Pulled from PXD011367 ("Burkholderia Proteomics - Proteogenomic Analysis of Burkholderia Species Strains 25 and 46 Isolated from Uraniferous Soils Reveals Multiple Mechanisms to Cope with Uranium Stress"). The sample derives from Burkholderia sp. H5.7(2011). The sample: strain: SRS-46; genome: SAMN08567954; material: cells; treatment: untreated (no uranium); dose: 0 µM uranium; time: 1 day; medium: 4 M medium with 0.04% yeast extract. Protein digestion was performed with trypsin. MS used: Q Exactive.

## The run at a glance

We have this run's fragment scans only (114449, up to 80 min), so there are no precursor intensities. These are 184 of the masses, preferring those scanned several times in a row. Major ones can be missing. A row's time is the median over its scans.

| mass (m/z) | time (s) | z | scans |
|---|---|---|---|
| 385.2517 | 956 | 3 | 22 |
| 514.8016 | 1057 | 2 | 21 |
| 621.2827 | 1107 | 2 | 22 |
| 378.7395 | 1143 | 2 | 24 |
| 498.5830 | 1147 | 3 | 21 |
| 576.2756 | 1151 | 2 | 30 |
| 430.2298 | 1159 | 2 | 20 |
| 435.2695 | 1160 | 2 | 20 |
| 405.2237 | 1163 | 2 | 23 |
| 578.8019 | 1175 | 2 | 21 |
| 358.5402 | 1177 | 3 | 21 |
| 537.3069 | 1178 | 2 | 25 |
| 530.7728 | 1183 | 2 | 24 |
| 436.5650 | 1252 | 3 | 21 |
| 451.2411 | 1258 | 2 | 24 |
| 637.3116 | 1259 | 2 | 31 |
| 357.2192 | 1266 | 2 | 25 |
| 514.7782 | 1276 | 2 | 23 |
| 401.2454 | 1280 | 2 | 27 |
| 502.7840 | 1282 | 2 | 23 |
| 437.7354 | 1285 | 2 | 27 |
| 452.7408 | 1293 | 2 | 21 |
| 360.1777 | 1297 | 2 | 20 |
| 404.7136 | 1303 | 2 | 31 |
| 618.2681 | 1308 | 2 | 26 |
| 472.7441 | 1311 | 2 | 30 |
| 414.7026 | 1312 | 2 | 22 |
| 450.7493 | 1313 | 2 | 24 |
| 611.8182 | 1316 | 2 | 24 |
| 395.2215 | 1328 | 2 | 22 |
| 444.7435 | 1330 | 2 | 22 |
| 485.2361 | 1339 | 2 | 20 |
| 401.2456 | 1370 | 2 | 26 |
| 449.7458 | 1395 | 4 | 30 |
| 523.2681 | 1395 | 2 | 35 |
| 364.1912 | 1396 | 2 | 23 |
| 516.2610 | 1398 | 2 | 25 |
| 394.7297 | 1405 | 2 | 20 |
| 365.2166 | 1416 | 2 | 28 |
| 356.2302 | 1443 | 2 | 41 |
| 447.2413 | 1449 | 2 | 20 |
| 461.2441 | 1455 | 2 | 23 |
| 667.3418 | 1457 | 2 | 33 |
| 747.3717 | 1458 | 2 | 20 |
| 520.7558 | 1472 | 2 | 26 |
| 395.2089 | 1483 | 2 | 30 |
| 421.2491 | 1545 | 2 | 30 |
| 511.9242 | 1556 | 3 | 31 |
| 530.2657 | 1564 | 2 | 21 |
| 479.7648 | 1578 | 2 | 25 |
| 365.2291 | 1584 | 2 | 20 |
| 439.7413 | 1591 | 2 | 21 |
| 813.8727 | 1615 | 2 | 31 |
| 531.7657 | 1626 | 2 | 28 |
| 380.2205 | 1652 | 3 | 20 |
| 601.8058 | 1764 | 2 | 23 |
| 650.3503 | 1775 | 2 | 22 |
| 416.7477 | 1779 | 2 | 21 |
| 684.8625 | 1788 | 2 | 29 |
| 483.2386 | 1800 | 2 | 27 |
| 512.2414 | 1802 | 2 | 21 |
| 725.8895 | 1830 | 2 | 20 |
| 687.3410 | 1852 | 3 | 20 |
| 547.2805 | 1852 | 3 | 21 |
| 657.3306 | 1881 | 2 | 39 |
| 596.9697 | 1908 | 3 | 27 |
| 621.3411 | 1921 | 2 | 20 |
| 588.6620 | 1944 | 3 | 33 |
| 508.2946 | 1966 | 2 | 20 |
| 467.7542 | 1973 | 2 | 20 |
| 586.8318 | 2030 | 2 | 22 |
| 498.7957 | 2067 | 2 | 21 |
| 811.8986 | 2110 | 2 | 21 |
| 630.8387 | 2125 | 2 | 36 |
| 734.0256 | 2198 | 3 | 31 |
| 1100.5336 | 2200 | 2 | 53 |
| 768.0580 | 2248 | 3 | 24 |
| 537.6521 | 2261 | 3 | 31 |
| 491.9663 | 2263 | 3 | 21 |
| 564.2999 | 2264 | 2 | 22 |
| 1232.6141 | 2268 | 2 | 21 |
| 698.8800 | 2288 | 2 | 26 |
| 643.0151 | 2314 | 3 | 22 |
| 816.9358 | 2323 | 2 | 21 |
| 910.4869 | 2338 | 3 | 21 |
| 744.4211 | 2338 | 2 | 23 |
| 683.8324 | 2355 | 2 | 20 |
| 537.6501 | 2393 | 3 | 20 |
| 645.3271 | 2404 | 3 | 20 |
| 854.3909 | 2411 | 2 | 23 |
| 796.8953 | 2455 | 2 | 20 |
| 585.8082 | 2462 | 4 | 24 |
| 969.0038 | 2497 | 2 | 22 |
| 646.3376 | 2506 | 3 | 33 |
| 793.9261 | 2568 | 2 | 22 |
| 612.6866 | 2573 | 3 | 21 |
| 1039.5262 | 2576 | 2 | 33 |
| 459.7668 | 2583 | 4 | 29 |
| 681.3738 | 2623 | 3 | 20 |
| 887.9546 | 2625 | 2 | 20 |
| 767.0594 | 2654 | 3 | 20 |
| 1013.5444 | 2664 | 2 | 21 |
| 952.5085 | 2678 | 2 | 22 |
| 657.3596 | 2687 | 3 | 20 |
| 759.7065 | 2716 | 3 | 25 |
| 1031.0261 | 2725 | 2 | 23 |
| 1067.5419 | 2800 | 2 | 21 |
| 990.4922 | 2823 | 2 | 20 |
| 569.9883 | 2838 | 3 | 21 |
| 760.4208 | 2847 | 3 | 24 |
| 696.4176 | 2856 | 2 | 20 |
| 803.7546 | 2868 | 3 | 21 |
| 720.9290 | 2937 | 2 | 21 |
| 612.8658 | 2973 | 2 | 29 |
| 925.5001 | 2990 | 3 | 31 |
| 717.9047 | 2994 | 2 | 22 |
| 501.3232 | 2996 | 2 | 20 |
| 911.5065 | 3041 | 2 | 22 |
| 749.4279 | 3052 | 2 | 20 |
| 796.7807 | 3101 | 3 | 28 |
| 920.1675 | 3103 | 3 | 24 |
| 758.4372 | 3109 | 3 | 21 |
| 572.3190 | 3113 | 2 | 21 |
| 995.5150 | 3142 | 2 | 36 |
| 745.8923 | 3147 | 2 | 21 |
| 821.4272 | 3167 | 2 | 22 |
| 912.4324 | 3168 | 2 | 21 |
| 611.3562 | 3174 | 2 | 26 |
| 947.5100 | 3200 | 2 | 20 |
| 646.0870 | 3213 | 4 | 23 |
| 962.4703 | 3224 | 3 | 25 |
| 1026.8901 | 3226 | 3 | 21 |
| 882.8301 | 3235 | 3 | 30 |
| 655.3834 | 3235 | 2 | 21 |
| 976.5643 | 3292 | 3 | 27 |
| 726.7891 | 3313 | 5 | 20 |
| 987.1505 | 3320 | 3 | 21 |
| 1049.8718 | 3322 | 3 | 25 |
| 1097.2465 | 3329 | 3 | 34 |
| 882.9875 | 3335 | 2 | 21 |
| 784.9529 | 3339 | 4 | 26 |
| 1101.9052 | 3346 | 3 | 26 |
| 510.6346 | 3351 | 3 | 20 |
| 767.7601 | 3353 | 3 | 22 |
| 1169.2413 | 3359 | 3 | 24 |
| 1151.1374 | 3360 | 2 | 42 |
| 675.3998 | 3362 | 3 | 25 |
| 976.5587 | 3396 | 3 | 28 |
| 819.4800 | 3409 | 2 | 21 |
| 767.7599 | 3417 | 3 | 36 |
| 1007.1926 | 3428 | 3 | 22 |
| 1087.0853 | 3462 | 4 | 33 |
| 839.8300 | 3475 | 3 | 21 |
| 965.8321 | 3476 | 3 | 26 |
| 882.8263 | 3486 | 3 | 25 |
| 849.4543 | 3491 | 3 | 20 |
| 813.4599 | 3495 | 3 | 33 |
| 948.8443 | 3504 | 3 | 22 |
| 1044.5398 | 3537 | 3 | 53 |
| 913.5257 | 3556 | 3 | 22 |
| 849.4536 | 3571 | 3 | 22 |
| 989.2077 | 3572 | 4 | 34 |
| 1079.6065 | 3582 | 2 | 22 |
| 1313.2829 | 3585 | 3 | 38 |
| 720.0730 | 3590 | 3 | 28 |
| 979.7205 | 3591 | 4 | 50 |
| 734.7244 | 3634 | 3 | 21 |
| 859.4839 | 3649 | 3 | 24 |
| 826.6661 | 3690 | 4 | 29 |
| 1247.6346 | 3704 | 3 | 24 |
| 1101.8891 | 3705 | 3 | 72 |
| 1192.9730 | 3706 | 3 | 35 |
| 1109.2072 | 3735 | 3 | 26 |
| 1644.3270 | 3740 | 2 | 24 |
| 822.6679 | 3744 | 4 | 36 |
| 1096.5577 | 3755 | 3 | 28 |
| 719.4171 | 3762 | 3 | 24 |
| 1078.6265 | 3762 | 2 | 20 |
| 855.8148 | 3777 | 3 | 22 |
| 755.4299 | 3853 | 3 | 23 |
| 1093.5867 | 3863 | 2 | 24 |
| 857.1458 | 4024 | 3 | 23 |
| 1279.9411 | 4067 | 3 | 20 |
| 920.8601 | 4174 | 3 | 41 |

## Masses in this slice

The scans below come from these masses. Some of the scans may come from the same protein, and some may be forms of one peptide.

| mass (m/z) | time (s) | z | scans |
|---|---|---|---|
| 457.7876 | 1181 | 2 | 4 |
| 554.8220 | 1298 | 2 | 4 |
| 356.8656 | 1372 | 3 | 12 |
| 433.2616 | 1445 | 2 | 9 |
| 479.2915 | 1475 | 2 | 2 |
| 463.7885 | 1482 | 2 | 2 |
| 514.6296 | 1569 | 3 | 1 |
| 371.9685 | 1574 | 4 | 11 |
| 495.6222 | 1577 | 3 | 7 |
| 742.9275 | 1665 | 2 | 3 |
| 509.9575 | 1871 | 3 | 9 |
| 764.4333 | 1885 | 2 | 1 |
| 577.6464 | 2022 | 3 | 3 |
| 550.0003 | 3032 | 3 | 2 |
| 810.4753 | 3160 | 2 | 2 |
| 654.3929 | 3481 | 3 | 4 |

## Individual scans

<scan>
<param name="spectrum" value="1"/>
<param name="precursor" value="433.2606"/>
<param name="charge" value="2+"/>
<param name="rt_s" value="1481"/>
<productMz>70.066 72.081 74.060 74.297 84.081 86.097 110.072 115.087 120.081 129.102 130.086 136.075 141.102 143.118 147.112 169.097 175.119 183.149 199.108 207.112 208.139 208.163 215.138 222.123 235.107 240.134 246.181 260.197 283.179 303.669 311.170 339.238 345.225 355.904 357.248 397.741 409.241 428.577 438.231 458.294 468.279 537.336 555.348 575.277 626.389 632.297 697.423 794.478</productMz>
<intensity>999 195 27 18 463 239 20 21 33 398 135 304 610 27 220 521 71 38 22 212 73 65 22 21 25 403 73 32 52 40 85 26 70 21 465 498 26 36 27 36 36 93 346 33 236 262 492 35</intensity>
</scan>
Top candidate: APAAPTPLK 99%
Protein: DNA-binding protein (BGV66_02630, A0A118VFC0, Burkholderia ubonensis)
Explained peaks:
- y1+, 147.11
- y2+, 260.20
- y3+, 357.25
- y4+, 458.29
- y5+, 555.35
- y6+, 626.39
- y7+, 697.42
- y8+, 794.48
- y8++, 397.74
- b2+, 169.10
- b3+, 240.13
- b4+, 311.17
- y1-H2O+, 129.10
- y1-NH3+, 130.09
- y3-H2O+, 339.24
- y5-H2O+, 537.34
- b3-H2O+, 222.12
- a2+, 141.10
- internal PT, 199.11
- internal PTPL, 409.24
- internal PAAPT, 438.23
- imm(P), 70.07
- imm(T), 74.06
- imm(K-NH3), 84.08
- imm(L/I), 86.10

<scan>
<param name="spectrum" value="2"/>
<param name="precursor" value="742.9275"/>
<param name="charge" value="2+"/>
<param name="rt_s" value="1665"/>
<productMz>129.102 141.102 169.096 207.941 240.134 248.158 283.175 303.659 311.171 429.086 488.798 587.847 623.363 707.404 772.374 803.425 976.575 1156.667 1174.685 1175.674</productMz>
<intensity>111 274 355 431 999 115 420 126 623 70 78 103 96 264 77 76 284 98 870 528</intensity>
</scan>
Against scan 1, the neutral mass is about 619.33 Da heavier. Recurring here: scan 1's b2+, b3+ and b4+. Shifted by that mass, divided by the ion's charge: scan 1's y3+ to 976.58 (y8+ here), y5+ to 1174.69 (y10+ here), y8++ to 707.40 (y13++ here).
Top candidate: APAAPTPLKDKFTK 90%
Protein: DNA-binding protein (BGV66_02630, A0A118VFC0, Burkholderia ubonensis)
Explained peaks:
- y2+, 248.16
- y8+, 976.58
- y8++, 488.80
- y10+, 1174.69
- y10++, 587.85
- y11++, 623.36
- y13++, 707.40
- b2+, 169.10
- b3+, 240.13
- b4+, 311.17
- y1-H2O+, 129.10
- y10-H2O+, 1156.67
- a2+, 141.10
- a4+, 283.18

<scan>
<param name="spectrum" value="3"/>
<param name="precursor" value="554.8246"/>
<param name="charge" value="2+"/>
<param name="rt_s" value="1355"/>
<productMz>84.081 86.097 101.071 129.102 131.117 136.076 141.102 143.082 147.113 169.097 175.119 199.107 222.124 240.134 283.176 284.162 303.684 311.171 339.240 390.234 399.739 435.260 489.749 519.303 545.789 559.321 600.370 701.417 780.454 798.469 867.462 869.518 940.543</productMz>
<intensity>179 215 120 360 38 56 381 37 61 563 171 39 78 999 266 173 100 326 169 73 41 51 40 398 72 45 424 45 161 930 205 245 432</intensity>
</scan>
Compared with scan 1, this peptide measures about 243.13 Da heavier. Recurring here: that scan's b2+, b3+, b4+ and y1+. Shifted by that mass, divided by the ion's charge: scan 1's y3+ to 600.37 (y5+ here), y4+ to 701.42 (y6+ here), y5+ to 798.47 (y7+ here), y7+ to 940.54 (y9+ here), y8++ to 519.30 (y10++ here).
Top candidate: APAAPTPLKDK 99%
Protein: DNA-binding protein (BGV66_02630, A0A118VFC0, Burkholderia ubonensis)
Explained peaks:
- y1+, 147.11
- y3+, 390.23
- y5+, 600.37
- y6+, 701.42
- y7+, 798.47
- y7++, 399.74
- y8++, 435.26
- y9+, 940.54
- y10++, 519.30
- b2+, 169.10
- b3+, 240.13
- b4+, 311.17
- y1-H2O+, 129.10
- y7-H2O+, 780.45
- b3-H2O+, 222.12
- a2+, 141.10
- a4+, 283.18
- internal AA, 143.08
- internal PT, 199.11
- internal PLK, 339.24
- imm(K-NH3), 84.08
- imm(L/I), 86.10

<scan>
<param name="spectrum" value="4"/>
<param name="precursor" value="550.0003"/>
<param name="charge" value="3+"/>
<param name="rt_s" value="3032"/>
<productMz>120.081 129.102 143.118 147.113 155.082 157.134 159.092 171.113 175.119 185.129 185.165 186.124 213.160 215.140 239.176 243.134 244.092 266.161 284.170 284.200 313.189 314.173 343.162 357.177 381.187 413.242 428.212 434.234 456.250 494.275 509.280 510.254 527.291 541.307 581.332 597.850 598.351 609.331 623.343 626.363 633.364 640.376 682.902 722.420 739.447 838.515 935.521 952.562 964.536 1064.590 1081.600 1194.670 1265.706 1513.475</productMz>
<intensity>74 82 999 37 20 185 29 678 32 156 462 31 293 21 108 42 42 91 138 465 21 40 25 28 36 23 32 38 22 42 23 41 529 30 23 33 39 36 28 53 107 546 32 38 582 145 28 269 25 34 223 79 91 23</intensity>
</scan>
Top candidate: AVLVALENVVLGSVHK 99%
Protein: a variant or close relative of DNA-binding protein (BGV66_02630, A0A118VFC0, Burkholderia ubonensis)
Explained peaks:
- y1+, 147.11
- y2+, 284.17
- y5+, 527.29
- y6+, 640.38
- y7+, 739.45
- y8+, 838.52
- y9+, 952.56
- y10+, 1081.60
- y10++, 541.31
- y11+, 1194.67
- y11++, 597.85
- y12+, 1265.71
- y12++, 633.36
- y13++, 682.90
- b2+, 171.11
- b3+, 284.20
- y1-H2O+, 129.10
- y2-H2O+, 266.16
- y5-H2O+, 509.28
- y6-NH3+, 623.34
- y7-NH3+, 722.42
- y9-NH3+, 935.52
- y10-NH3+, 1064.59
- a2+, 143.12
- internal AL-CO, 157.13
- internal AL, 185.13
- internal VL-CO, 185.17
- internal VL, 213.16
- internal LE-CO, 215.14
- internal LE, 243.13
- internal EN, 244.09
- internal NVV, 313.19
- internal ALE, 314.17
- internal ENV, 343.16
- internal LEN, 357.18
- internal GSVH, 381.19
- internal VALE, 413.24
- internal ALEN, 428.21
- y11++ isotope, 598.35

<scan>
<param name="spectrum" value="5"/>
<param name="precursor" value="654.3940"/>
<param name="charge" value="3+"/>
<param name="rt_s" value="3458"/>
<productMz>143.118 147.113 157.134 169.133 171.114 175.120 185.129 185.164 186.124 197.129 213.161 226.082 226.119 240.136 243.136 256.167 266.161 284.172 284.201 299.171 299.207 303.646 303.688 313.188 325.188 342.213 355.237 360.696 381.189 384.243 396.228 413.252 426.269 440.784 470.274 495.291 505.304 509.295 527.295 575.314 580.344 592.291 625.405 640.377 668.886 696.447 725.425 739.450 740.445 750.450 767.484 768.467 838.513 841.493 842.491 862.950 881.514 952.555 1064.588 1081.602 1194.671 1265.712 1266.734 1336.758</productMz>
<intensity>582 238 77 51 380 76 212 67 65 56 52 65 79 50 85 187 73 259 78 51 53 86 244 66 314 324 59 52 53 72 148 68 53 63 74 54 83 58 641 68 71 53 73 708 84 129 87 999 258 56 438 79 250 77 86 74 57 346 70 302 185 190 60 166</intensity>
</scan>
Top candidate: AVK[Carbamyl]AVLAALENVVLGSVHK 60% or [Carbamyl]-AVKAVLAALENVVLGSVHK 30%
Protein: DNA-binding protein (BGV66_02630, A0A118VFC0, Burkholderia ubonensis)
Explained peaks (first sequence):
- y1+, 147.11
- y2+, 284.17
- y4+, 470.27
- y5+, 527.30
- y6+, 640.38
- y7+, 739.45
- y8+, 838.51
- y9+, 952.56
- y10+, 1081.60
- y11+, 1194.67
- y12+, 1265.71
- y13+, 1336.76
- y13++, 668.89
- y14++, 725.43
- b2+, 171.11
- b3+, 342.21
- b4+, 413.25
- b6+, 625.41
- b7+, 696.45
- b8+, 767.48
- b8++, 384.24
- b9++, 440.78
- b10++, 505.30
- y2-H2O+, 266.16
- y10-NH3+, 1064.59
- b3-NH3+, 325.19
- b4-NH3+, 396.23
- b5-NH3+, 495.29
- b8-NH3+, 750.45
- a2+, 143.12
- internal LA-CO, 157.13
- internal LA, 185.13
- internal VL-CO, 185.16
- internal VL, 213.16
- internal LE, 243.14
- internal LAA, 256.17
- internal NVV, 313.19
- internal AVLA, 355.24
- internal GSVH, 381.19
- internal NVVL, 426.27

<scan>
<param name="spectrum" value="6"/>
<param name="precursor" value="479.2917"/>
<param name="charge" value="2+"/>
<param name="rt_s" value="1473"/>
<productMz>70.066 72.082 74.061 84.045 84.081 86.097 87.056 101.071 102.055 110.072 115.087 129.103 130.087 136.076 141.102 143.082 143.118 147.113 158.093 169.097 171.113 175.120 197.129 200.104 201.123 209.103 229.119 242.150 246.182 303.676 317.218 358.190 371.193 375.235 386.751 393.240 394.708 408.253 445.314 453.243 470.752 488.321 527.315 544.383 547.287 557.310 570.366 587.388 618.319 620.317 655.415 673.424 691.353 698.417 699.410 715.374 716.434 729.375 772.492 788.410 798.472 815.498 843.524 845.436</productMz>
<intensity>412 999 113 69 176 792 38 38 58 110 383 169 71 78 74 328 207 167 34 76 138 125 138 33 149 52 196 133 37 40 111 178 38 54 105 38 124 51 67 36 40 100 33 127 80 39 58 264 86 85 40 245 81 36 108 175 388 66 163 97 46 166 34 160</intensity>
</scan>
Top candidate: AAVEVK[Carbamyl]AVK 90%
Protein: DNA-binding protein (BGV66_02630, A0A118VFC0, Burkholderia ubonensis)
Explained peaks:
- y1+, 147.11
- y2+, 246.18
- y3+, 317.22
- y4+, 488.32
- y5+, 587.39
- y6+, 716.43
- y7+, 815.50
- y7++, 408.25
- b2+, 143.08
- b3+, 242.15
- b4+, 371.19
- y1-H2O+, 129.10
- y1-NH3+, 130.09
- y5-NH3+, 570.37
- y6-H2O+, 698.42
- y6-NH3+, 699.41
- y7-NH3+, 798.47
- a2+, 115.09
- imm(V), 72.08
- imm(E-H2O), 84.05
- imm(K-NH3), 84.08
- imm(E), 102.06

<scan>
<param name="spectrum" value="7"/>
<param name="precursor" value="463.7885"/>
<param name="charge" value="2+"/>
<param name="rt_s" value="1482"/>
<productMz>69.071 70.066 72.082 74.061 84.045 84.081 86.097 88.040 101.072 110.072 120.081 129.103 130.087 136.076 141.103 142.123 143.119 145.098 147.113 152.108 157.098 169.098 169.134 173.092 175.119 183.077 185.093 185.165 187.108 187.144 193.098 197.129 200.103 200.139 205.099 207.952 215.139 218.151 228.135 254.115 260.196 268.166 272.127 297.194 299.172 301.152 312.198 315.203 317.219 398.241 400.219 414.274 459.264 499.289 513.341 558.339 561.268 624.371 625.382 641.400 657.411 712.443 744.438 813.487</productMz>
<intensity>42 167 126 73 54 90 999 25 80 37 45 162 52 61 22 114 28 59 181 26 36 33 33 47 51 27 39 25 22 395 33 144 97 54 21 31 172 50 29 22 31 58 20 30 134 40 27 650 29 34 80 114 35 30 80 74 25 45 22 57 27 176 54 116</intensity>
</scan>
Top candidate: ITAQVVPAK 99%
Protein: a variant or close relative of DNA-binding protein (BGV66_02630, A0A118VFC0, Burkholderia ubonensis)
Explained peaks:
- y1+, 147.11
- y2+, 218.15
- y3+, 315.20
- y4+, 414.27
- y5+, 513.34
- y6+, 641.40
- y7+, 712.44
- y8+, 813.49
- b2+, 215.14
- y1-H2O+, 129.10
- y1-NH3+, 130.09
- y2-H2O+, 200.14
- y3-H2O+, 297.19
- y6-NH3+, 624.37
- y8-H2O++, 398.24
- b2-H2O+, 197.13
- b3-H2O+, 268.17
- a2+, 187.14
- internal PA-CO, 141.10
- internal TA-CO, 145.10
- internal PA, 169.10
- internal TA, 173.09
- internal AQ, 200.10
- internal QV, 228.14
- internal AQV, 299.17
- internal TAQ, 301.15
- internal TAQV, 400.22
- imm(P), 70.07
- imm(V), 72.08
- imm(T), 74.06
- imm(Q-NH3), 84.05
- imm(K-NH3), 84.08
- imm(L/I), 86.10
- imm(Q), 101.07

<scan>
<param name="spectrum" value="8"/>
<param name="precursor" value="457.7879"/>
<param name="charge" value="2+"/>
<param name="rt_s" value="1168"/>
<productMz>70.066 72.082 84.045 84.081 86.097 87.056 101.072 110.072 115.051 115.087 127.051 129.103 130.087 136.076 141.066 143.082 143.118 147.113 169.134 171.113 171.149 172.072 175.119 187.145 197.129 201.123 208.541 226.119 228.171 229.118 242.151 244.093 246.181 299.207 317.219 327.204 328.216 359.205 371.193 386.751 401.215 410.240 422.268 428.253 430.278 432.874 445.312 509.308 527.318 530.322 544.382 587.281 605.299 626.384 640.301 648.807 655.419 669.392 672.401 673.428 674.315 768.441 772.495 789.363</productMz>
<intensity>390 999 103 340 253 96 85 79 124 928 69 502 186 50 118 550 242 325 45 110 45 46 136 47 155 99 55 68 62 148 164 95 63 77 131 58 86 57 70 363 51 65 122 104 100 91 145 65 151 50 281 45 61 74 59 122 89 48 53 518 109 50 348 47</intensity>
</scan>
Against scan 6, this peptide measures about 43.01 Da lighter. Recurring here: that scan's b2+, b3+, b4+, y1+, y2+ and y3+. Shifted by that mass, divided by the ion's charge: scan 6's y4+ to 445.31, y5+ to 544.38, y6+ to 673.43, y7+ to 772.50, y7++ to 386.75.
Top candidate: AAVEVKAVK 99%
Protein: DNA-binding protein (BGV66_02630, A0A118VFC0, Burkholderia ubonensis)
Explained peaks:
- y1+, 147.11
- y2+, 246.18
- y3+, 317.22
- y4+, 445.31
- y5+, 544.38
- y6+, 673.43
- y7+, 772.50
- y7++, 386.75
- y8++, 422.27
- b2+, 143.08
- b3+, 242.15
- b4+, 371.19
- b7+, 669.39
- y1-H2O+, 129.10
- y1-NH3+, 130.09
- y2-H2O+, 228.17
- y3-H2O+, 299.21
- y6-H2O+, 655.42
- a2+, 115.09
- internal AV-CO, 143.12
- internal AV, 171.11
- internal VE-CO, 201.12
- internal VE, 229.12
- internal EVKA, 428.25
- imm(V), 72.08
- imm(E-H2O), 84.05
- imm(K-NH3), 84.08

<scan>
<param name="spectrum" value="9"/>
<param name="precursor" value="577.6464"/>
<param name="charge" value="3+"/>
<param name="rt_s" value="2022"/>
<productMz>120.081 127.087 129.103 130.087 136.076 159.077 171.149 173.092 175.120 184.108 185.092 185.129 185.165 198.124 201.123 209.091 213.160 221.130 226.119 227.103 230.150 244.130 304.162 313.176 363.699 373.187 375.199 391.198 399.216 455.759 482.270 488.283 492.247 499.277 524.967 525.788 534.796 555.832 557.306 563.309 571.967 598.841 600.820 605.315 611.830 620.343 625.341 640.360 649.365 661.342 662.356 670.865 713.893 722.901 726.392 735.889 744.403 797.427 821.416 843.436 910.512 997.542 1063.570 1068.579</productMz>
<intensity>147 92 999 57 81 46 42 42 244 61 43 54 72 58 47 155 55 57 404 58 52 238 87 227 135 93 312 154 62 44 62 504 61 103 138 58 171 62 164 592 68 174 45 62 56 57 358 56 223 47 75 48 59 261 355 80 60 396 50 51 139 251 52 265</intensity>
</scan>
Top candidate: DKFTK[Carbamyl]ASLATHIAER 90%
Protein: a variant or close relative of DNA-binding protein (BGV66_02630, A0A118VFC0, Burkholderia ubonensis)
Explained peaks:
- y1+, 175.12
- y2+, 304.16
- y3+, 375.20
- y4+, 488.28
- y5+, 625.34
- y5++, 313.18
- y6+, 726.39
- y6++, 363.70
- y7+, 797.43
- y7++, 399.22
- y8+, 910.51
- y8++, 455.76
- y9+, 997.54
- y9++, 499.28
- y10+, 1068.58
- y10++, 534.80
- y11++, 620.34
- y12++, 670.87
- y13++, 744.40
- b2+, 244.13
- b3+, 391.20
- b4+, 492.25
- b7+, 821.42
- y10-H2O++, 525.79
- y11-NH3++, 611.83
- y12-NH3++, 662.36
- y13-NH3++, 735.89
- b2-H2O+, 226.12
- b2-NH3+, 227.10
- b3-H2O+, 373.19
- precursor-NH3+++, 571.97
- internal AS, 159.08
- internal AT, 173.09
- internal LA, 185.13
- internal SL, 201.12
- imm(F), 120.08

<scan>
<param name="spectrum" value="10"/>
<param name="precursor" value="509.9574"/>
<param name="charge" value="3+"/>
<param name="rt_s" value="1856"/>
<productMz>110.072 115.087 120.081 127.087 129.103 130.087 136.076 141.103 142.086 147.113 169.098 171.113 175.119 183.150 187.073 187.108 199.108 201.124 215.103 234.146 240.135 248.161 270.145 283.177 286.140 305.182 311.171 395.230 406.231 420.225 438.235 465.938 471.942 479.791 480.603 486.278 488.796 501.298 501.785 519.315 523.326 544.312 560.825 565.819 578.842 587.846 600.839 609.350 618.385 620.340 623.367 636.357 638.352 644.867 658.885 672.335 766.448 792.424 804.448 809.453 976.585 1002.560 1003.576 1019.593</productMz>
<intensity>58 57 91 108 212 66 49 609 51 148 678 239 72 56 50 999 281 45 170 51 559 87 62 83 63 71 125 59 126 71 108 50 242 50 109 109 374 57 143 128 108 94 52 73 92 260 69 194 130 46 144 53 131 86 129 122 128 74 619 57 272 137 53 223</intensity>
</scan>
Top candidate: APAAPTPLK[Carbamyl]DKFTK 40%
Protein: DNA-binding protein (BGV66_02630, A0A118VFC0, Burkholderia ubonensis), if the peptide is right
Explained peaks:
- y1+, 147.11
- y2+, 248.16
- y3+, 395.23
- y4+, 523.33
- y5+, 638.35
- y6+, 809.45
- y8+, 1019.59
- y9++, 560.83
- y10++, 609.35
- y11++, 644.87
- y13+++, 486.28
- b2+, 169.10
- b3+, 240.14
- b4+, 311.17
- y1-H2O+, 129.10
- y1-NH3+, 130.09
- y5-H2O+, 620.34
- y6-NH3+, 792.42
- y8-NH3+, 1002.56
- y8-H2O++, 501.30
- y8-NH3++, 501.79
- y10-NH3++, 600.84
- y11-NH3++, 636.36
- a2+, 141.10
- a4+, 283.18
- internal APT, 270.15
- internal PAAPT, 438.24
- imm(F), 120.08

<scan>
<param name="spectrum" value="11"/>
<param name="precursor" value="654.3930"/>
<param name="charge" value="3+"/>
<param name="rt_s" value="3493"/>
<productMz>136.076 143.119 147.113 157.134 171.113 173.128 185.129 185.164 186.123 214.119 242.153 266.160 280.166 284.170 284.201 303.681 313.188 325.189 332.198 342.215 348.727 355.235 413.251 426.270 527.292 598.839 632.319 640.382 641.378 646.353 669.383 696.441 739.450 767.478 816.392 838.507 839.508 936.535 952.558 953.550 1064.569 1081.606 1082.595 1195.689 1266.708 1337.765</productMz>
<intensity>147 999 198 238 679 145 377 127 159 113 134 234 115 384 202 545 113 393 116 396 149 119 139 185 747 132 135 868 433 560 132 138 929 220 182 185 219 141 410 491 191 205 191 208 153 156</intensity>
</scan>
Top candidate: AVK[Carbamyl]AVLAALENVVLGSVHK 55% or [Carbamyl]-AVKAVLAALENVVLGSVHK 35%
Protein: DNA-binding protein (BGV66_02630, A0A118VFC0, Burkholderia ubonensis)
Explained peaks (first sequence):
- y1+, 147.11
- y2+, 284.17
- y5+, 527.29
- y6+, 640.38
- y7+, 739.45
- y8+, 838.51
- y9+, 952.56
- y10+, 1081.61
- b2+, 171.11
- b3+, 342.22
- b4+, 413.25
- b7+, 696.44
- b7++, 348.73
- b8+, 767.48
- b17++, 839.51
- y2-H2O+, 266.16
- y10-NH3+, 1064.57
- b3-NH3+, 325.19
- a2+, 143.12
- internal LA-CO, 157.13
- internal LA, 185.13
- internal NV-CO, 186.12
- internal NV, 214.12
- internal NVV, 313.19
- internal AVLA, 355.24
- internal NVVL, 426.27

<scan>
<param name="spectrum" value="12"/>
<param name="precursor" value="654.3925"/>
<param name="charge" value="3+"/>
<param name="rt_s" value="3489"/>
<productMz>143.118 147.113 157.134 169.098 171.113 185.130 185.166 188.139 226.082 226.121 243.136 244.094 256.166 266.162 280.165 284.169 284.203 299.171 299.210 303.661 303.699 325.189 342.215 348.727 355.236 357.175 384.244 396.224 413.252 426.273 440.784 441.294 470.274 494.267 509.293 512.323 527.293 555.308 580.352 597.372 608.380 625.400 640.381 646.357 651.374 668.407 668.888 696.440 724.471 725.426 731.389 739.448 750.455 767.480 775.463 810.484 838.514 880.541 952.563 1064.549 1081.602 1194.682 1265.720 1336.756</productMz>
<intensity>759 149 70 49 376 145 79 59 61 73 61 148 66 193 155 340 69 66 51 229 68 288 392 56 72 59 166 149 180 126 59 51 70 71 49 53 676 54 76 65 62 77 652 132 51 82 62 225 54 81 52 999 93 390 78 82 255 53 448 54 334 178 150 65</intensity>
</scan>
Top candidate: [Carbamyl]-AVKAVLAALENVVLGSVHK 55% or AVK[Carbamyl]AVLAALENVVLGSVHK 30%
Protein: DNA-binding protein (BGV66_02630, A0A118VFC0, Burkholderia ubonensis)
Explained peaks (first sequence):
- y1+, 147.11
- y2+, 284.17
- y4+, 470.27
- y5+, 527.29
- y6+, 640.38
- y7+, 739.45
- y8+, 838.51
- y9+, 952.56
- y10+, 1081.60
- y11+, 1194.68
- y12+, 1265.72
- y13+, 1336.76
- y13++, 668.89
- y14++, 725.43
- y16++, 810.48
- b3+, 342.22
- b4+, 413.25
- b5+, 512.32
- b6+, 625.40
- b7+, 696.44
- b7++, 348.73
- b8+, 767.48
- b8++, 384.24
- b9++, 440.78
- y2-H2O+, 266.16
- y5-H2O+, 509.29
- b3-NH3+, 325.19
- b4-NH3+, 396.22
- b6-NH3+, 608.38
- b8-NH3+, 750.46
- internal AV-CO, 143.12
- internal LA-CO, 157.13
- internal AV, 171.11
- internal LA, 185.13
- internal EN-H2O, 226.08
- internal LE, 243.14
- internal EN, 244.09
- internal LAA, 256.17
- internal VKA, 299.21
- internal AVLA, 355.24
- internal LEN, 357.18
- internal NVVL, 426.27

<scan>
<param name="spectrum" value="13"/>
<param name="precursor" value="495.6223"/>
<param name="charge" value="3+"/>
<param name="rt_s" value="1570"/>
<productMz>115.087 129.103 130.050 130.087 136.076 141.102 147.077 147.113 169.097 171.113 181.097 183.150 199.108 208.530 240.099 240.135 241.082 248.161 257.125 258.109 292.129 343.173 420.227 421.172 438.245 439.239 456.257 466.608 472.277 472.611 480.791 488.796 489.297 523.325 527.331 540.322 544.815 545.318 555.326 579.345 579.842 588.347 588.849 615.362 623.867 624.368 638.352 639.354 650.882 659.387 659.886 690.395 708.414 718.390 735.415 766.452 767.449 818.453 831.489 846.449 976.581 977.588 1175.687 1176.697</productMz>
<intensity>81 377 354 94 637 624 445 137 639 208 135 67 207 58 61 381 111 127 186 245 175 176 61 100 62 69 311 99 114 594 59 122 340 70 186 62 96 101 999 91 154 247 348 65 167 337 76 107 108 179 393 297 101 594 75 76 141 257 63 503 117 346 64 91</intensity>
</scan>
The same neutral mass as scan 2, at another charge, but 2 min earlier. The peaks in common include that scan's b2+, b3+, y2+, y8+ and y8++.
Top candidate: APAAPTPLKDKFTK 99%
Protein: DNA-binding protein (BGV66_02630, A0A118VFC0, Burkholderia ubonensis)
Explained peaks:
- y1+, 147.11
- y2+, 248.16
- y4+, 523.33
- y5+, 638.35
- y6+, 766.45
- y8+, 976.58
- y8++, 488.80
- b2+, 169.10
- b3+, 240.14
- y1-H2O+, 129.10
- y1-NH3+, 130.09
- a2+, 141.10

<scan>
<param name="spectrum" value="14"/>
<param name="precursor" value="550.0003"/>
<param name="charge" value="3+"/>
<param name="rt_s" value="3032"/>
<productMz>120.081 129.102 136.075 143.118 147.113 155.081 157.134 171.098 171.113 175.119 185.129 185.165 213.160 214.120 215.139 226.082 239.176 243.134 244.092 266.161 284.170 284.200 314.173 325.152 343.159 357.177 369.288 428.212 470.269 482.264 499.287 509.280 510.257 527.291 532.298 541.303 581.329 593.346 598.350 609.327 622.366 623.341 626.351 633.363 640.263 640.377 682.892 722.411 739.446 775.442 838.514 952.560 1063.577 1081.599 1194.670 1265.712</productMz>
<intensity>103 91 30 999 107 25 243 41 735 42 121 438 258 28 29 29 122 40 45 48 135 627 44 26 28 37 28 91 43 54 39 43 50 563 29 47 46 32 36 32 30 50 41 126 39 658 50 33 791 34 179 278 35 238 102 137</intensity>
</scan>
Same precursor as scan 4 and at about the same time. Shared peaks include that scan's y8+, y9+, y10+, y10++, y11+, y12+, y12++ and y13++.
Top candidate: AVLVALENVVLGSVHK 99%
Protein: a variant or close relative of DNA-binding protein (BGV66_02630, A0A118VFC0, Burkholderia ubonensis)
Explained peaks:
- y1+, 147.11
- y2+, 284.17
- y4+, 470.27
- y5+, 527.29
- y6+, 640.38
- y7+, 739.45
- y8+, 838.51
- y9+, 952.56
- y10+, 1081.60
- y10++, 541.30
- y11+, 1194.67
- y12+, 1265.71
- y12++, 633.36
- y13++, 682.89
- b2+, 171.11
- b3+, 284.20
- y1-H2O+, 129.10
- y2-H2O+, 266.16
- y5-H2O+, 509.28
- y6-H2O+, 622.37
- y6-NH3+, 623.34
- y7-NH3+, 722.41
- y10-H2O+, 1063.58
- y10-H2O++, 532.30
- a2+, 143.12
- internal AL-CO, 157.13
- internal AL, 185.13
- internal VL-CO, 185.17
- internal VL, 213.16
- internal NV, 214.12
- internal LE-CO, 215.14
- internal EN-H2O, 226.08
- internal LE, 243.13
- internal EN, 244.09
- internal ALE, 314.17
- internal ENV-H2O, 325.15
- internal ENV, 343.16
- internal LEN, 357.18
- internal ALEN, 428.21

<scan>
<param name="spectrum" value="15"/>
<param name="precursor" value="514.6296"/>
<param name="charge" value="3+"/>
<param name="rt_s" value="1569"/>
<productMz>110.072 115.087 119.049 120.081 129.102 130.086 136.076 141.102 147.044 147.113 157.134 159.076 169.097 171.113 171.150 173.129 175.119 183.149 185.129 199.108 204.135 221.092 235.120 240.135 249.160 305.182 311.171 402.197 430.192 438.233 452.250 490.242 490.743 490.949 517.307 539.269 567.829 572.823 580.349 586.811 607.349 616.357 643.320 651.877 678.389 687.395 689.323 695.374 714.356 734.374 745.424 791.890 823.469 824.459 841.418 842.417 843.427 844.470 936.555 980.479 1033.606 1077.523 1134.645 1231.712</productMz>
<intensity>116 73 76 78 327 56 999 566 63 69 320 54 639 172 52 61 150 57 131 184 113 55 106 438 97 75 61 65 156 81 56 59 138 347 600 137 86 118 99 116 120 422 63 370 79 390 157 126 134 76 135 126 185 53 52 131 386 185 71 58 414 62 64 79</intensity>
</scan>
Top candidate: no peptide assigned

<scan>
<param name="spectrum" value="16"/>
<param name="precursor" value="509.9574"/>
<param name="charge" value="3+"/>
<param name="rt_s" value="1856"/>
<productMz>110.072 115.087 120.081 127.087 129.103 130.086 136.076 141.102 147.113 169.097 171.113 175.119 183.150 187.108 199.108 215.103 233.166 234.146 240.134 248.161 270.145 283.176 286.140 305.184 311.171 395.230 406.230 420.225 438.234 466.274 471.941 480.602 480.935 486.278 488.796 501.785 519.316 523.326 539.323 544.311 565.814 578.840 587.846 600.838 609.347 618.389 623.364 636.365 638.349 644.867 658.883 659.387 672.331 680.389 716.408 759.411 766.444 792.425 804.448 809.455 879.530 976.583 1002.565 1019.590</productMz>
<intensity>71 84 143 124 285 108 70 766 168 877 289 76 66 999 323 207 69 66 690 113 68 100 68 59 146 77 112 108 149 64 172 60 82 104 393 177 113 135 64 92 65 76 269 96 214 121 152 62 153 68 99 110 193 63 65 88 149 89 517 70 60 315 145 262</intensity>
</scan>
Top candidate: not identified

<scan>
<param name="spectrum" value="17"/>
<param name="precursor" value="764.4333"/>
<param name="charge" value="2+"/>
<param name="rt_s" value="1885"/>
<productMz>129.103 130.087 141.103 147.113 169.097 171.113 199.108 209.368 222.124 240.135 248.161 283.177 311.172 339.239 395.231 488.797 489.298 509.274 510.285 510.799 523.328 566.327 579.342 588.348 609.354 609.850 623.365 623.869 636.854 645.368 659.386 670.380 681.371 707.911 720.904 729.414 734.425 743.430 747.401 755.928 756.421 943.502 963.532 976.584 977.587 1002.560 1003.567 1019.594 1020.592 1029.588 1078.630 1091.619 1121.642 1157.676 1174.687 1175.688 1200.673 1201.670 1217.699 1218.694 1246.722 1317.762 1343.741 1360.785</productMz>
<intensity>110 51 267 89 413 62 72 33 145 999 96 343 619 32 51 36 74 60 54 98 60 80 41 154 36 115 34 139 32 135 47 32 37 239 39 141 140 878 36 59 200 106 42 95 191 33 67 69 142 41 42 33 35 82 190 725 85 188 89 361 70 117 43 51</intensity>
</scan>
Top candidate: APAAPTPLKDK[Carbamyl]FTK 45% or APAAPTPLK[Carbamyl]DKFTK 40%
Protein: DNA-binding protein (BGV66_02630, A0A118VFC0, Burkholderia ubonensis)
Explained peaks (first sequence):
- y1+, 147.11
- y2+, 248.16
- y3+, 395.23
- y4+, 566.33
- y8+, 1019.59
- y10+, 1217.70
- y10++, 609.35
- b2+, 169.10
- b3+, 240.14
- b4+, 311.17
- b6+, 509.27
- y1-H2O+, 129.10
- y1-NH3+, 130.09
- y8-NH3+, 1002.56
- y10-NH3+, 1200.67
- b3-H2O+, 222.12
- a2+, 141.10
- a4+, 283.18
- internal PLK, 339.24

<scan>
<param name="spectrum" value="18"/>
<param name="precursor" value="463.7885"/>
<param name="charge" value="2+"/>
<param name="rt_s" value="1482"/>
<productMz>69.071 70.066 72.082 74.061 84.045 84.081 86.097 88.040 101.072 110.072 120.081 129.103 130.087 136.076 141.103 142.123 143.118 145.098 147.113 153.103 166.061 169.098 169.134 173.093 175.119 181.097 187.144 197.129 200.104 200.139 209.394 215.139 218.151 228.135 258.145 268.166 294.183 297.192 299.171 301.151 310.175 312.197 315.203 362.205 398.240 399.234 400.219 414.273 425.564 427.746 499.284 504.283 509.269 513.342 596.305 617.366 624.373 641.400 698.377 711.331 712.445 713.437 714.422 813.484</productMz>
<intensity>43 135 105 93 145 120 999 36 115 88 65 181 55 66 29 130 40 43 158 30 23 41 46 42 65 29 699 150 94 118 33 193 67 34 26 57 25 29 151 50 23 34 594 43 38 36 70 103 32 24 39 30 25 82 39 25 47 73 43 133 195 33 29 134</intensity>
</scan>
The same precursor as scan 7 and at about the same time. Recurring here: that scan's y1+, y2+, y3+, y4+, y5+, y6+, y7+ and y8+.
Top candidate: ITAQVVPAK 99%
Protein: a variant or close relative of DNA-binding protein (BGV66_02630, A0A118VFC0, Burkholderia ubonensis)
Explained peaks:
- y1+, 147.11
- y2+, 218.15
- y3+, 315.20
- y4+, 414.27
- y5+, 513.34
- y6+, 641.40
- y7+, 712.45
- y8+, 813.48
- b2+, 215.14
- y1-H2O+, 129.10
- y1-NH3+, 130.09
- y2-H2O+, 200.14
- y3-H2O+, 297.19
- y6-NH3+, 624.37
- y8-H2O++, 398.24
- b2-H2O+, 197.13
- b3-H2O+, 268.17
- a2+, 187.14
- internal PA-CO, 141.10
- internal TA-CO, 145.10
- internal PA, 169.10
- internal TA, 173.09
- internal AQ, 200.10
- internal QV, 228.14
- internal AQV, 299.17
- internal TAQ, 301.15
- internal TAQV, 400.22
- imm(P), 70.07
- imm(V), 72.08
- imm(T), 74.06
- imm(Q-NH3), 84.05
- imm(K-NH3), 84.08
- imm(L/I), 86.10
- imm(Q), 101.07

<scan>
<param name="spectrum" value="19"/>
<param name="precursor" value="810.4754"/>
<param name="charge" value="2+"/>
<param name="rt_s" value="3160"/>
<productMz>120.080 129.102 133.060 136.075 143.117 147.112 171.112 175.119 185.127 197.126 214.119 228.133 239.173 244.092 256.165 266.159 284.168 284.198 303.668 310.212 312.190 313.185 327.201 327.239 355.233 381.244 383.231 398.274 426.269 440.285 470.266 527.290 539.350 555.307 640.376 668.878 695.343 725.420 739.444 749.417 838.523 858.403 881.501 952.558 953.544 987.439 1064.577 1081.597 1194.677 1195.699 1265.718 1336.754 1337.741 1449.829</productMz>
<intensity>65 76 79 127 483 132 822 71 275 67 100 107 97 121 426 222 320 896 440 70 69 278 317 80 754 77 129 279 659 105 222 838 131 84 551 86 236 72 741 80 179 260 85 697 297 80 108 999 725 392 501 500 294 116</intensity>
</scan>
Top candidate: AVLAALENVVLGSVHK 99%
Protein: DNA-binding protein (BGV66_02630, A0A118VFC0, Burkholderia ubonensis)
Explained peaks:
- y1+, 147.11
- y2+, 284.17
- y4+, 470.27
- y5+, 527.29
- y6+, 640.38
- y7+, 739.44
- y8+, 838.52
- y9+, 952.56
- y10+, 1081.60
- y11+, 1194.68
- y12+, 1265.72
- y13+, 1336.75
- y13++, 668.88
- y14+, 1449.83
- y14++, 725.42
- b2+, 171.11
- b3+, 284.20
- b4+, 355.23
- b5+, 426.27
- b6+, 539.35
- b9+, 881.50
- y1-H2O+, 129.10
- y2-H2O+, 266.16
- y10-NH3+, 1064.58
- a2+, 143.12
- a4+, 327.24
- a5+, 398.27
- internal LA, 185.13
- internal NV, 214.12
- internal EN, 244.09
- internal LAA, 256.17
- internal NVV, 313.19

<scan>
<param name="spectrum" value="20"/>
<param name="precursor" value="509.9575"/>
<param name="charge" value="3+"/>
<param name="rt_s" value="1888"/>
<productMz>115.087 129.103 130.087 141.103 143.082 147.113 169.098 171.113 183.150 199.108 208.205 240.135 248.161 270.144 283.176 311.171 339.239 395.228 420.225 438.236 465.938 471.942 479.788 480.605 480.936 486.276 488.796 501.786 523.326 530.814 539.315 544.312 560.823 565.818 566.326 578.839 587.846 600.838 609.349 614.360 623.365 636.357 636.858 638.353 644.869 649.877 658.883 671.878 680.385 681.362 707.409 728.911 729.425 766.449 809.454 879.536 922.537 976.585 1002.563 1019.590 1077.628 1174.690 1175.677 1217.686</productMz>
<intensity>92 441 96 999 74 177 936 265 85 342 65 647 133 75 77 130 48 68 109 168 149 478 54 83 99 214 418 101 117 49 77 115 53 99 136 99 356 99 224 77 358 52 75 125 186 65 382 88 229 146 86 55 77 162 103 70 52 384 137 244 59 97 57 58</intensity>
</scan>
Top candidate: no peptide assigned

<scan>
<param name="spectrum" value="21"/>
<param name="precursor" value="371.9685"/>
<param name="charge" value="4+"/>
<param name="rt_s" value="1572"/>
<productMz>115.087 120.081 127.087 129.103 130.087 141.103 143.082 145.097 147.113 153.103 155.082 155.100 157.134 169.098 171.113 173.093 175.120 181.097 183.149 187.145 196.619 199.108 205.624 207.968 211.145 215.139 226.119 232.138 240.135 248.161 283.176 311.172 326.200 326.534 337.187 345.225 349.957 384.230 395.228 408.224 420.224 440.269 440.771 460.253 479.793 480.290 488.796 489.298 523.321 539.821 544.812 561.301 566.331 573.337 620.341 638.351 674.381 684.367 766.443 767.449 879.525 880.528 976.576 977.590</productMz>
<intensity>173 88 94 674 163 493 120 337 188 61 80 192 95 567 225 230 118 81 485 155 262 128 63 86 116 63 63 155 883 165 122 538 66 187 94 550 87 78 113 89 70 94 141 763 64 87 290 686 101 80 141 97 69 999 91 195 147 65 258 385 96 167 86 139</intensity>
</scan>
Same neutral mass as scan 13, at another charge and at about the same time. Recurring here: that scan's b3+, y1+, y2+, y4+, y5+, y6+, y8+ and y8++.
Top candidate: APAAPTPLKDKFTK 99%
Protein: DNA-binding protein (BGV66_02630, A0A118VFC0, Burkholderia ubonensis)
Explained peaks:
- y1+, 147.11
- y2+, 248.16
- y3+, 395.23
- y4+, 523.32
- y5+, 638.35
- y6+, 766.44
- y7+, 879.53
- y7++, 440.27
- y8+, 976.58
- y8++, 488.80
- y8+++, 326.20
- b2+, 169.10
- b3+, 240.14
- b4+, 311.17
- b5+, 408.22
- y1-H2O+, 129.10
- y1-NH3+, 130.09
- y5-H2O+, 620.34
- y8-H2O++, 479.79
- y8-NH3++, 480.29
- a2+, 141.10
- a4+, 283.18
- internal PAAP, 337.19
- imm(F), 120.08

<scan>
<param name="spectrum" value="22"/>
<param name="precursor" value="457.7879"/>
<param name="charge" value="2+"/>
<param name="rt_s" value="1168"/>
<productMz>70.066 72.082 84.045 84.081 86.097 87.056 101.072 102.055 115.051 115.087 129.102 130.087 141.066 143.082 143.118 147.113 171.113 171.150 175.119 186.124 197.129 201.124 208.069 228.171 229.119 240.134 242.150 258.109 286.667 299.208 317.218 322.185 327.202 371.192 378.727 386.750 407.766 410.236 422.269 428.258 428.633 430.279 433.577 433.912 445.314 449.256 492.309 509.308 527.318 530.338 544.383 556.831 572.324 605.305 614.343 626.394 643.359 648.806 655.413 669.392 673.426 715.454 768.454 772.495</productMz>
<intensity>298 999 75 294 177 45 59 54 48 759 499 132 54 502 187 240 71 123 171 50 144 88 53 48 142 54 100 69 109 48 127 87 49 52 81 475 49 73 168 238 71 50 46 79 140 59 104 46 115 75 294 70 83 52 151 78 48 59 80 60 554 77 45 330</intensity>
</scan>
Same precursor as scan 8 and at about the same time. Recurring here: that scan's y1+, y3+, y4+, y5+, y6+, y7+, y7++ and y8++.
Top candidate: AAVEVKAVK 99%
Protein: DNA-binding protein (BGV66_02630, A0A118VFC0, Burkholderia ubonensis)
Explained peaks:
- y1+, 147.11
- y3+, 317.22
- y4+, 445.31
- y5+, 544.38
- y6+, 673.43
- y7+, 772.50
- y7++, 386.75
- y8++, 422.27
- b2+, 143.08
- b3+, 242.15
- b4+, 371.19
- b7+, 669.39
- y1-H2O+, 129.10
- y1-NH3+, 130.09
- y2-H2O+, 228.17
- y3-H2O+, 299.21
- y6-H2O+, 655.41
- a2+, 115.09
- internal AV-CO, 143.12
- internal AV, 171.11
- internal VE-CO, 201.12
- internal VE, 229.12
- imm(V), 72.08
- imm(E-H2O), 84.05
- imm(K-NH3), 84.08
- imm(E), 102.06

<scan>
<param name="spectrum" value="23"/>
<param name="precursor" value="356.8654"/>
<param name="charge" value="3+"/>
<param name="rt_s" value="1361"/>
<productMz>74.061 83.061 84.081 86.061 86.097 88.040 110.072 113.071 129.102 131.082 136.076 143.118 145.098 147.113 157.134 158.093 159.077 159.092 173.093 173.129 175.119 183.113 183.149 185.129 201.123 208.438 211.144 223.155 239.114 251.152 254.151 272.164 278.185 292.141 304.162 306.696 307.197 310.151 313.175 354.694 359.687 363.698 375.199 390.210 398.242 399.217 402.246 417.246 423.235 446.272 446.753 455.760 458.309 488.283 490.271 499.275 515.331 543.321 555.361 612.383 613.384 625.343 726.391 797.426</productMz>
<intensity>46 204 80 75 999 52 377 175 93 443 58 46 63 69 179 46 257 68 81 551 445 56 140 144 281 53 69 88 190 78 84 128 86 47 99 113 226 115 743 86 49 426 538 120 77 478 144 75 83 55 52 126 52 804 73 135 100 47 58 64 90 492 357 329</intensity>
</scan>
Compared with scan 9, the neutral mass is about 662.34 Da lighter. The peaks in common include that scan's y5+, y5++, y6+, y6++, y7+, y7++, y8++ and y9++. Moved by the same mass: scan 9's b7+ to 159.08 (b2+ here).
Top candidate: ASLATHIAER 99%
Protein: a variant or close relative of DNA-binding protein (BGV66_02630, A0A118VFC0, Burkholderia ubonensis)
Explained peaks:
- y1+, 175.12
- y2+, 304.16
- y3+, 375.20
- y4+, 488.28
- y5+, 625.34
- y5++, 313.18
- y6+, 726.39
- y6++, 363.70
- y7+, 797.43
- y7++, 399.22
- y8++, 455.76
- y9++, 499.28
- b2+, 159.08
- b3+, 272.16
- y1-NH3+, 158.09
- y6-H2O++, 354.69
- y7-H2O++, 390.21
- y8-H2O++, 446.75
- y9-H2O++, 490.27
- b3-H2O+, 254.15
- a2+, 131.08
- internal AT-CO, 145.10
- internal LA-CO, 157.13
- internal AT, 173.09
- internal SL-CO, 173.13
- internal SL-H2O, 183.11
- internal LA, 185.13
- internal SL, 201.12
- internal HI-CO, 223.16
- internal TH, 239.11
- internal HI, 251.15
- internal ATH-H2O, 292.14
- internal ATH, 310.15
- internal LATH, 423.24
- imm(T), 74.06
- imm(L/I), 86.10
- imm(H), 110.07

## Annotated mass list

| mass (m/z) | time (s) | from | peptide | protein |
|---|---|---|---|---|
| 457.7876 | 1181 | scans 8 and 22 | AAVEVKAVK | DNA-binding protein (A0A118VFC0) |
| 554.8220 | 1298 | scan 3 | APAAPTPLKDK | DNA-binding protein (A0A118VFC0) |
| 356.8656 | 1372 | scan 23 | ASLATHIAER | a variant or close relative of DNA-binding protein (A0A118VFC0) |
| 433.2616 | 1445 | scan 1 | APAAPTPLK | DNA-binding protein (A0A118VFC0) |
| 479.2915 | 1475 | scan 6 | AAVEVK[Carbamyl]AVK | DNA-binding protein (A0A118VFC0) |
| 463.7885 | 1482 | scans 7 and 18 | ITAQVVPAK | a variant or close relative of DNA-binding protein (A0A118VFC0) |
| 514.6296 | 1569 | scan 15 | unlabelled | - |
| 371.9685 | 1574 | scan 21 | APAAPTPLKDKFTK | DNA-binding protein (A0A118VFC0) |
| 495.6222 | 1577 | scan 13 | APAAPTPLKDKFTK | DNA-binding protein (A0A118VFC0) |
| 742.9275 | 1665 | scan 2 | APAAPTPLKDKFTK | DNA-binding protein (A0A118VFC0) |
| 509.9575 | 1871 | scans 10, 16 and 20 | APAAPTPLK[Carbamyl]DKFTK (only a guess) | DNA-binding protein (A0A118VFC0), if the peptide is right |
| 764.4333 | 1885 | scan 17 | APAAPTPLKDK[Carbamyl]FTK (site uncertain) | DNA-binding protein (A0A118VFC0) |
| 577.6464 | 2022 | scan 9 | DKFTK[Carbamyl]ASLATHIAER | a variant or close relative of DNA-binding protein (A0A118VFC0) |
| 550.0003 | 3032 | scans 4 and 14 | AVLVALENVVLGSVHK | a variant or close relative of DNA-binding protein (A0A118VFC0) |
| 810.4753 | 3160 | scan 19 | AVLAALENVVLGSVHK | DNA-binding protein (A0A118VFC0) |
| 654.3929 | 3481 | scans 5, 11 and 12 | AVK[Carbamyl]AVLAALENVVLGSVHK (site uncertain) | DNA-binding protein (A0A118VFC0) |

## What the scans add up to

- Scans 1, 2, 3, 4, 5, 6, 7, 8, 9, 11, 12, 13, 14, 17, 18, 19, 21, 22 and 23: 10 peptides of DNA-binding protein (BGV66_02630, A0A118VFC0, Burkholderia ubonensis) or of its close relatives. Scan 10 may belong here too.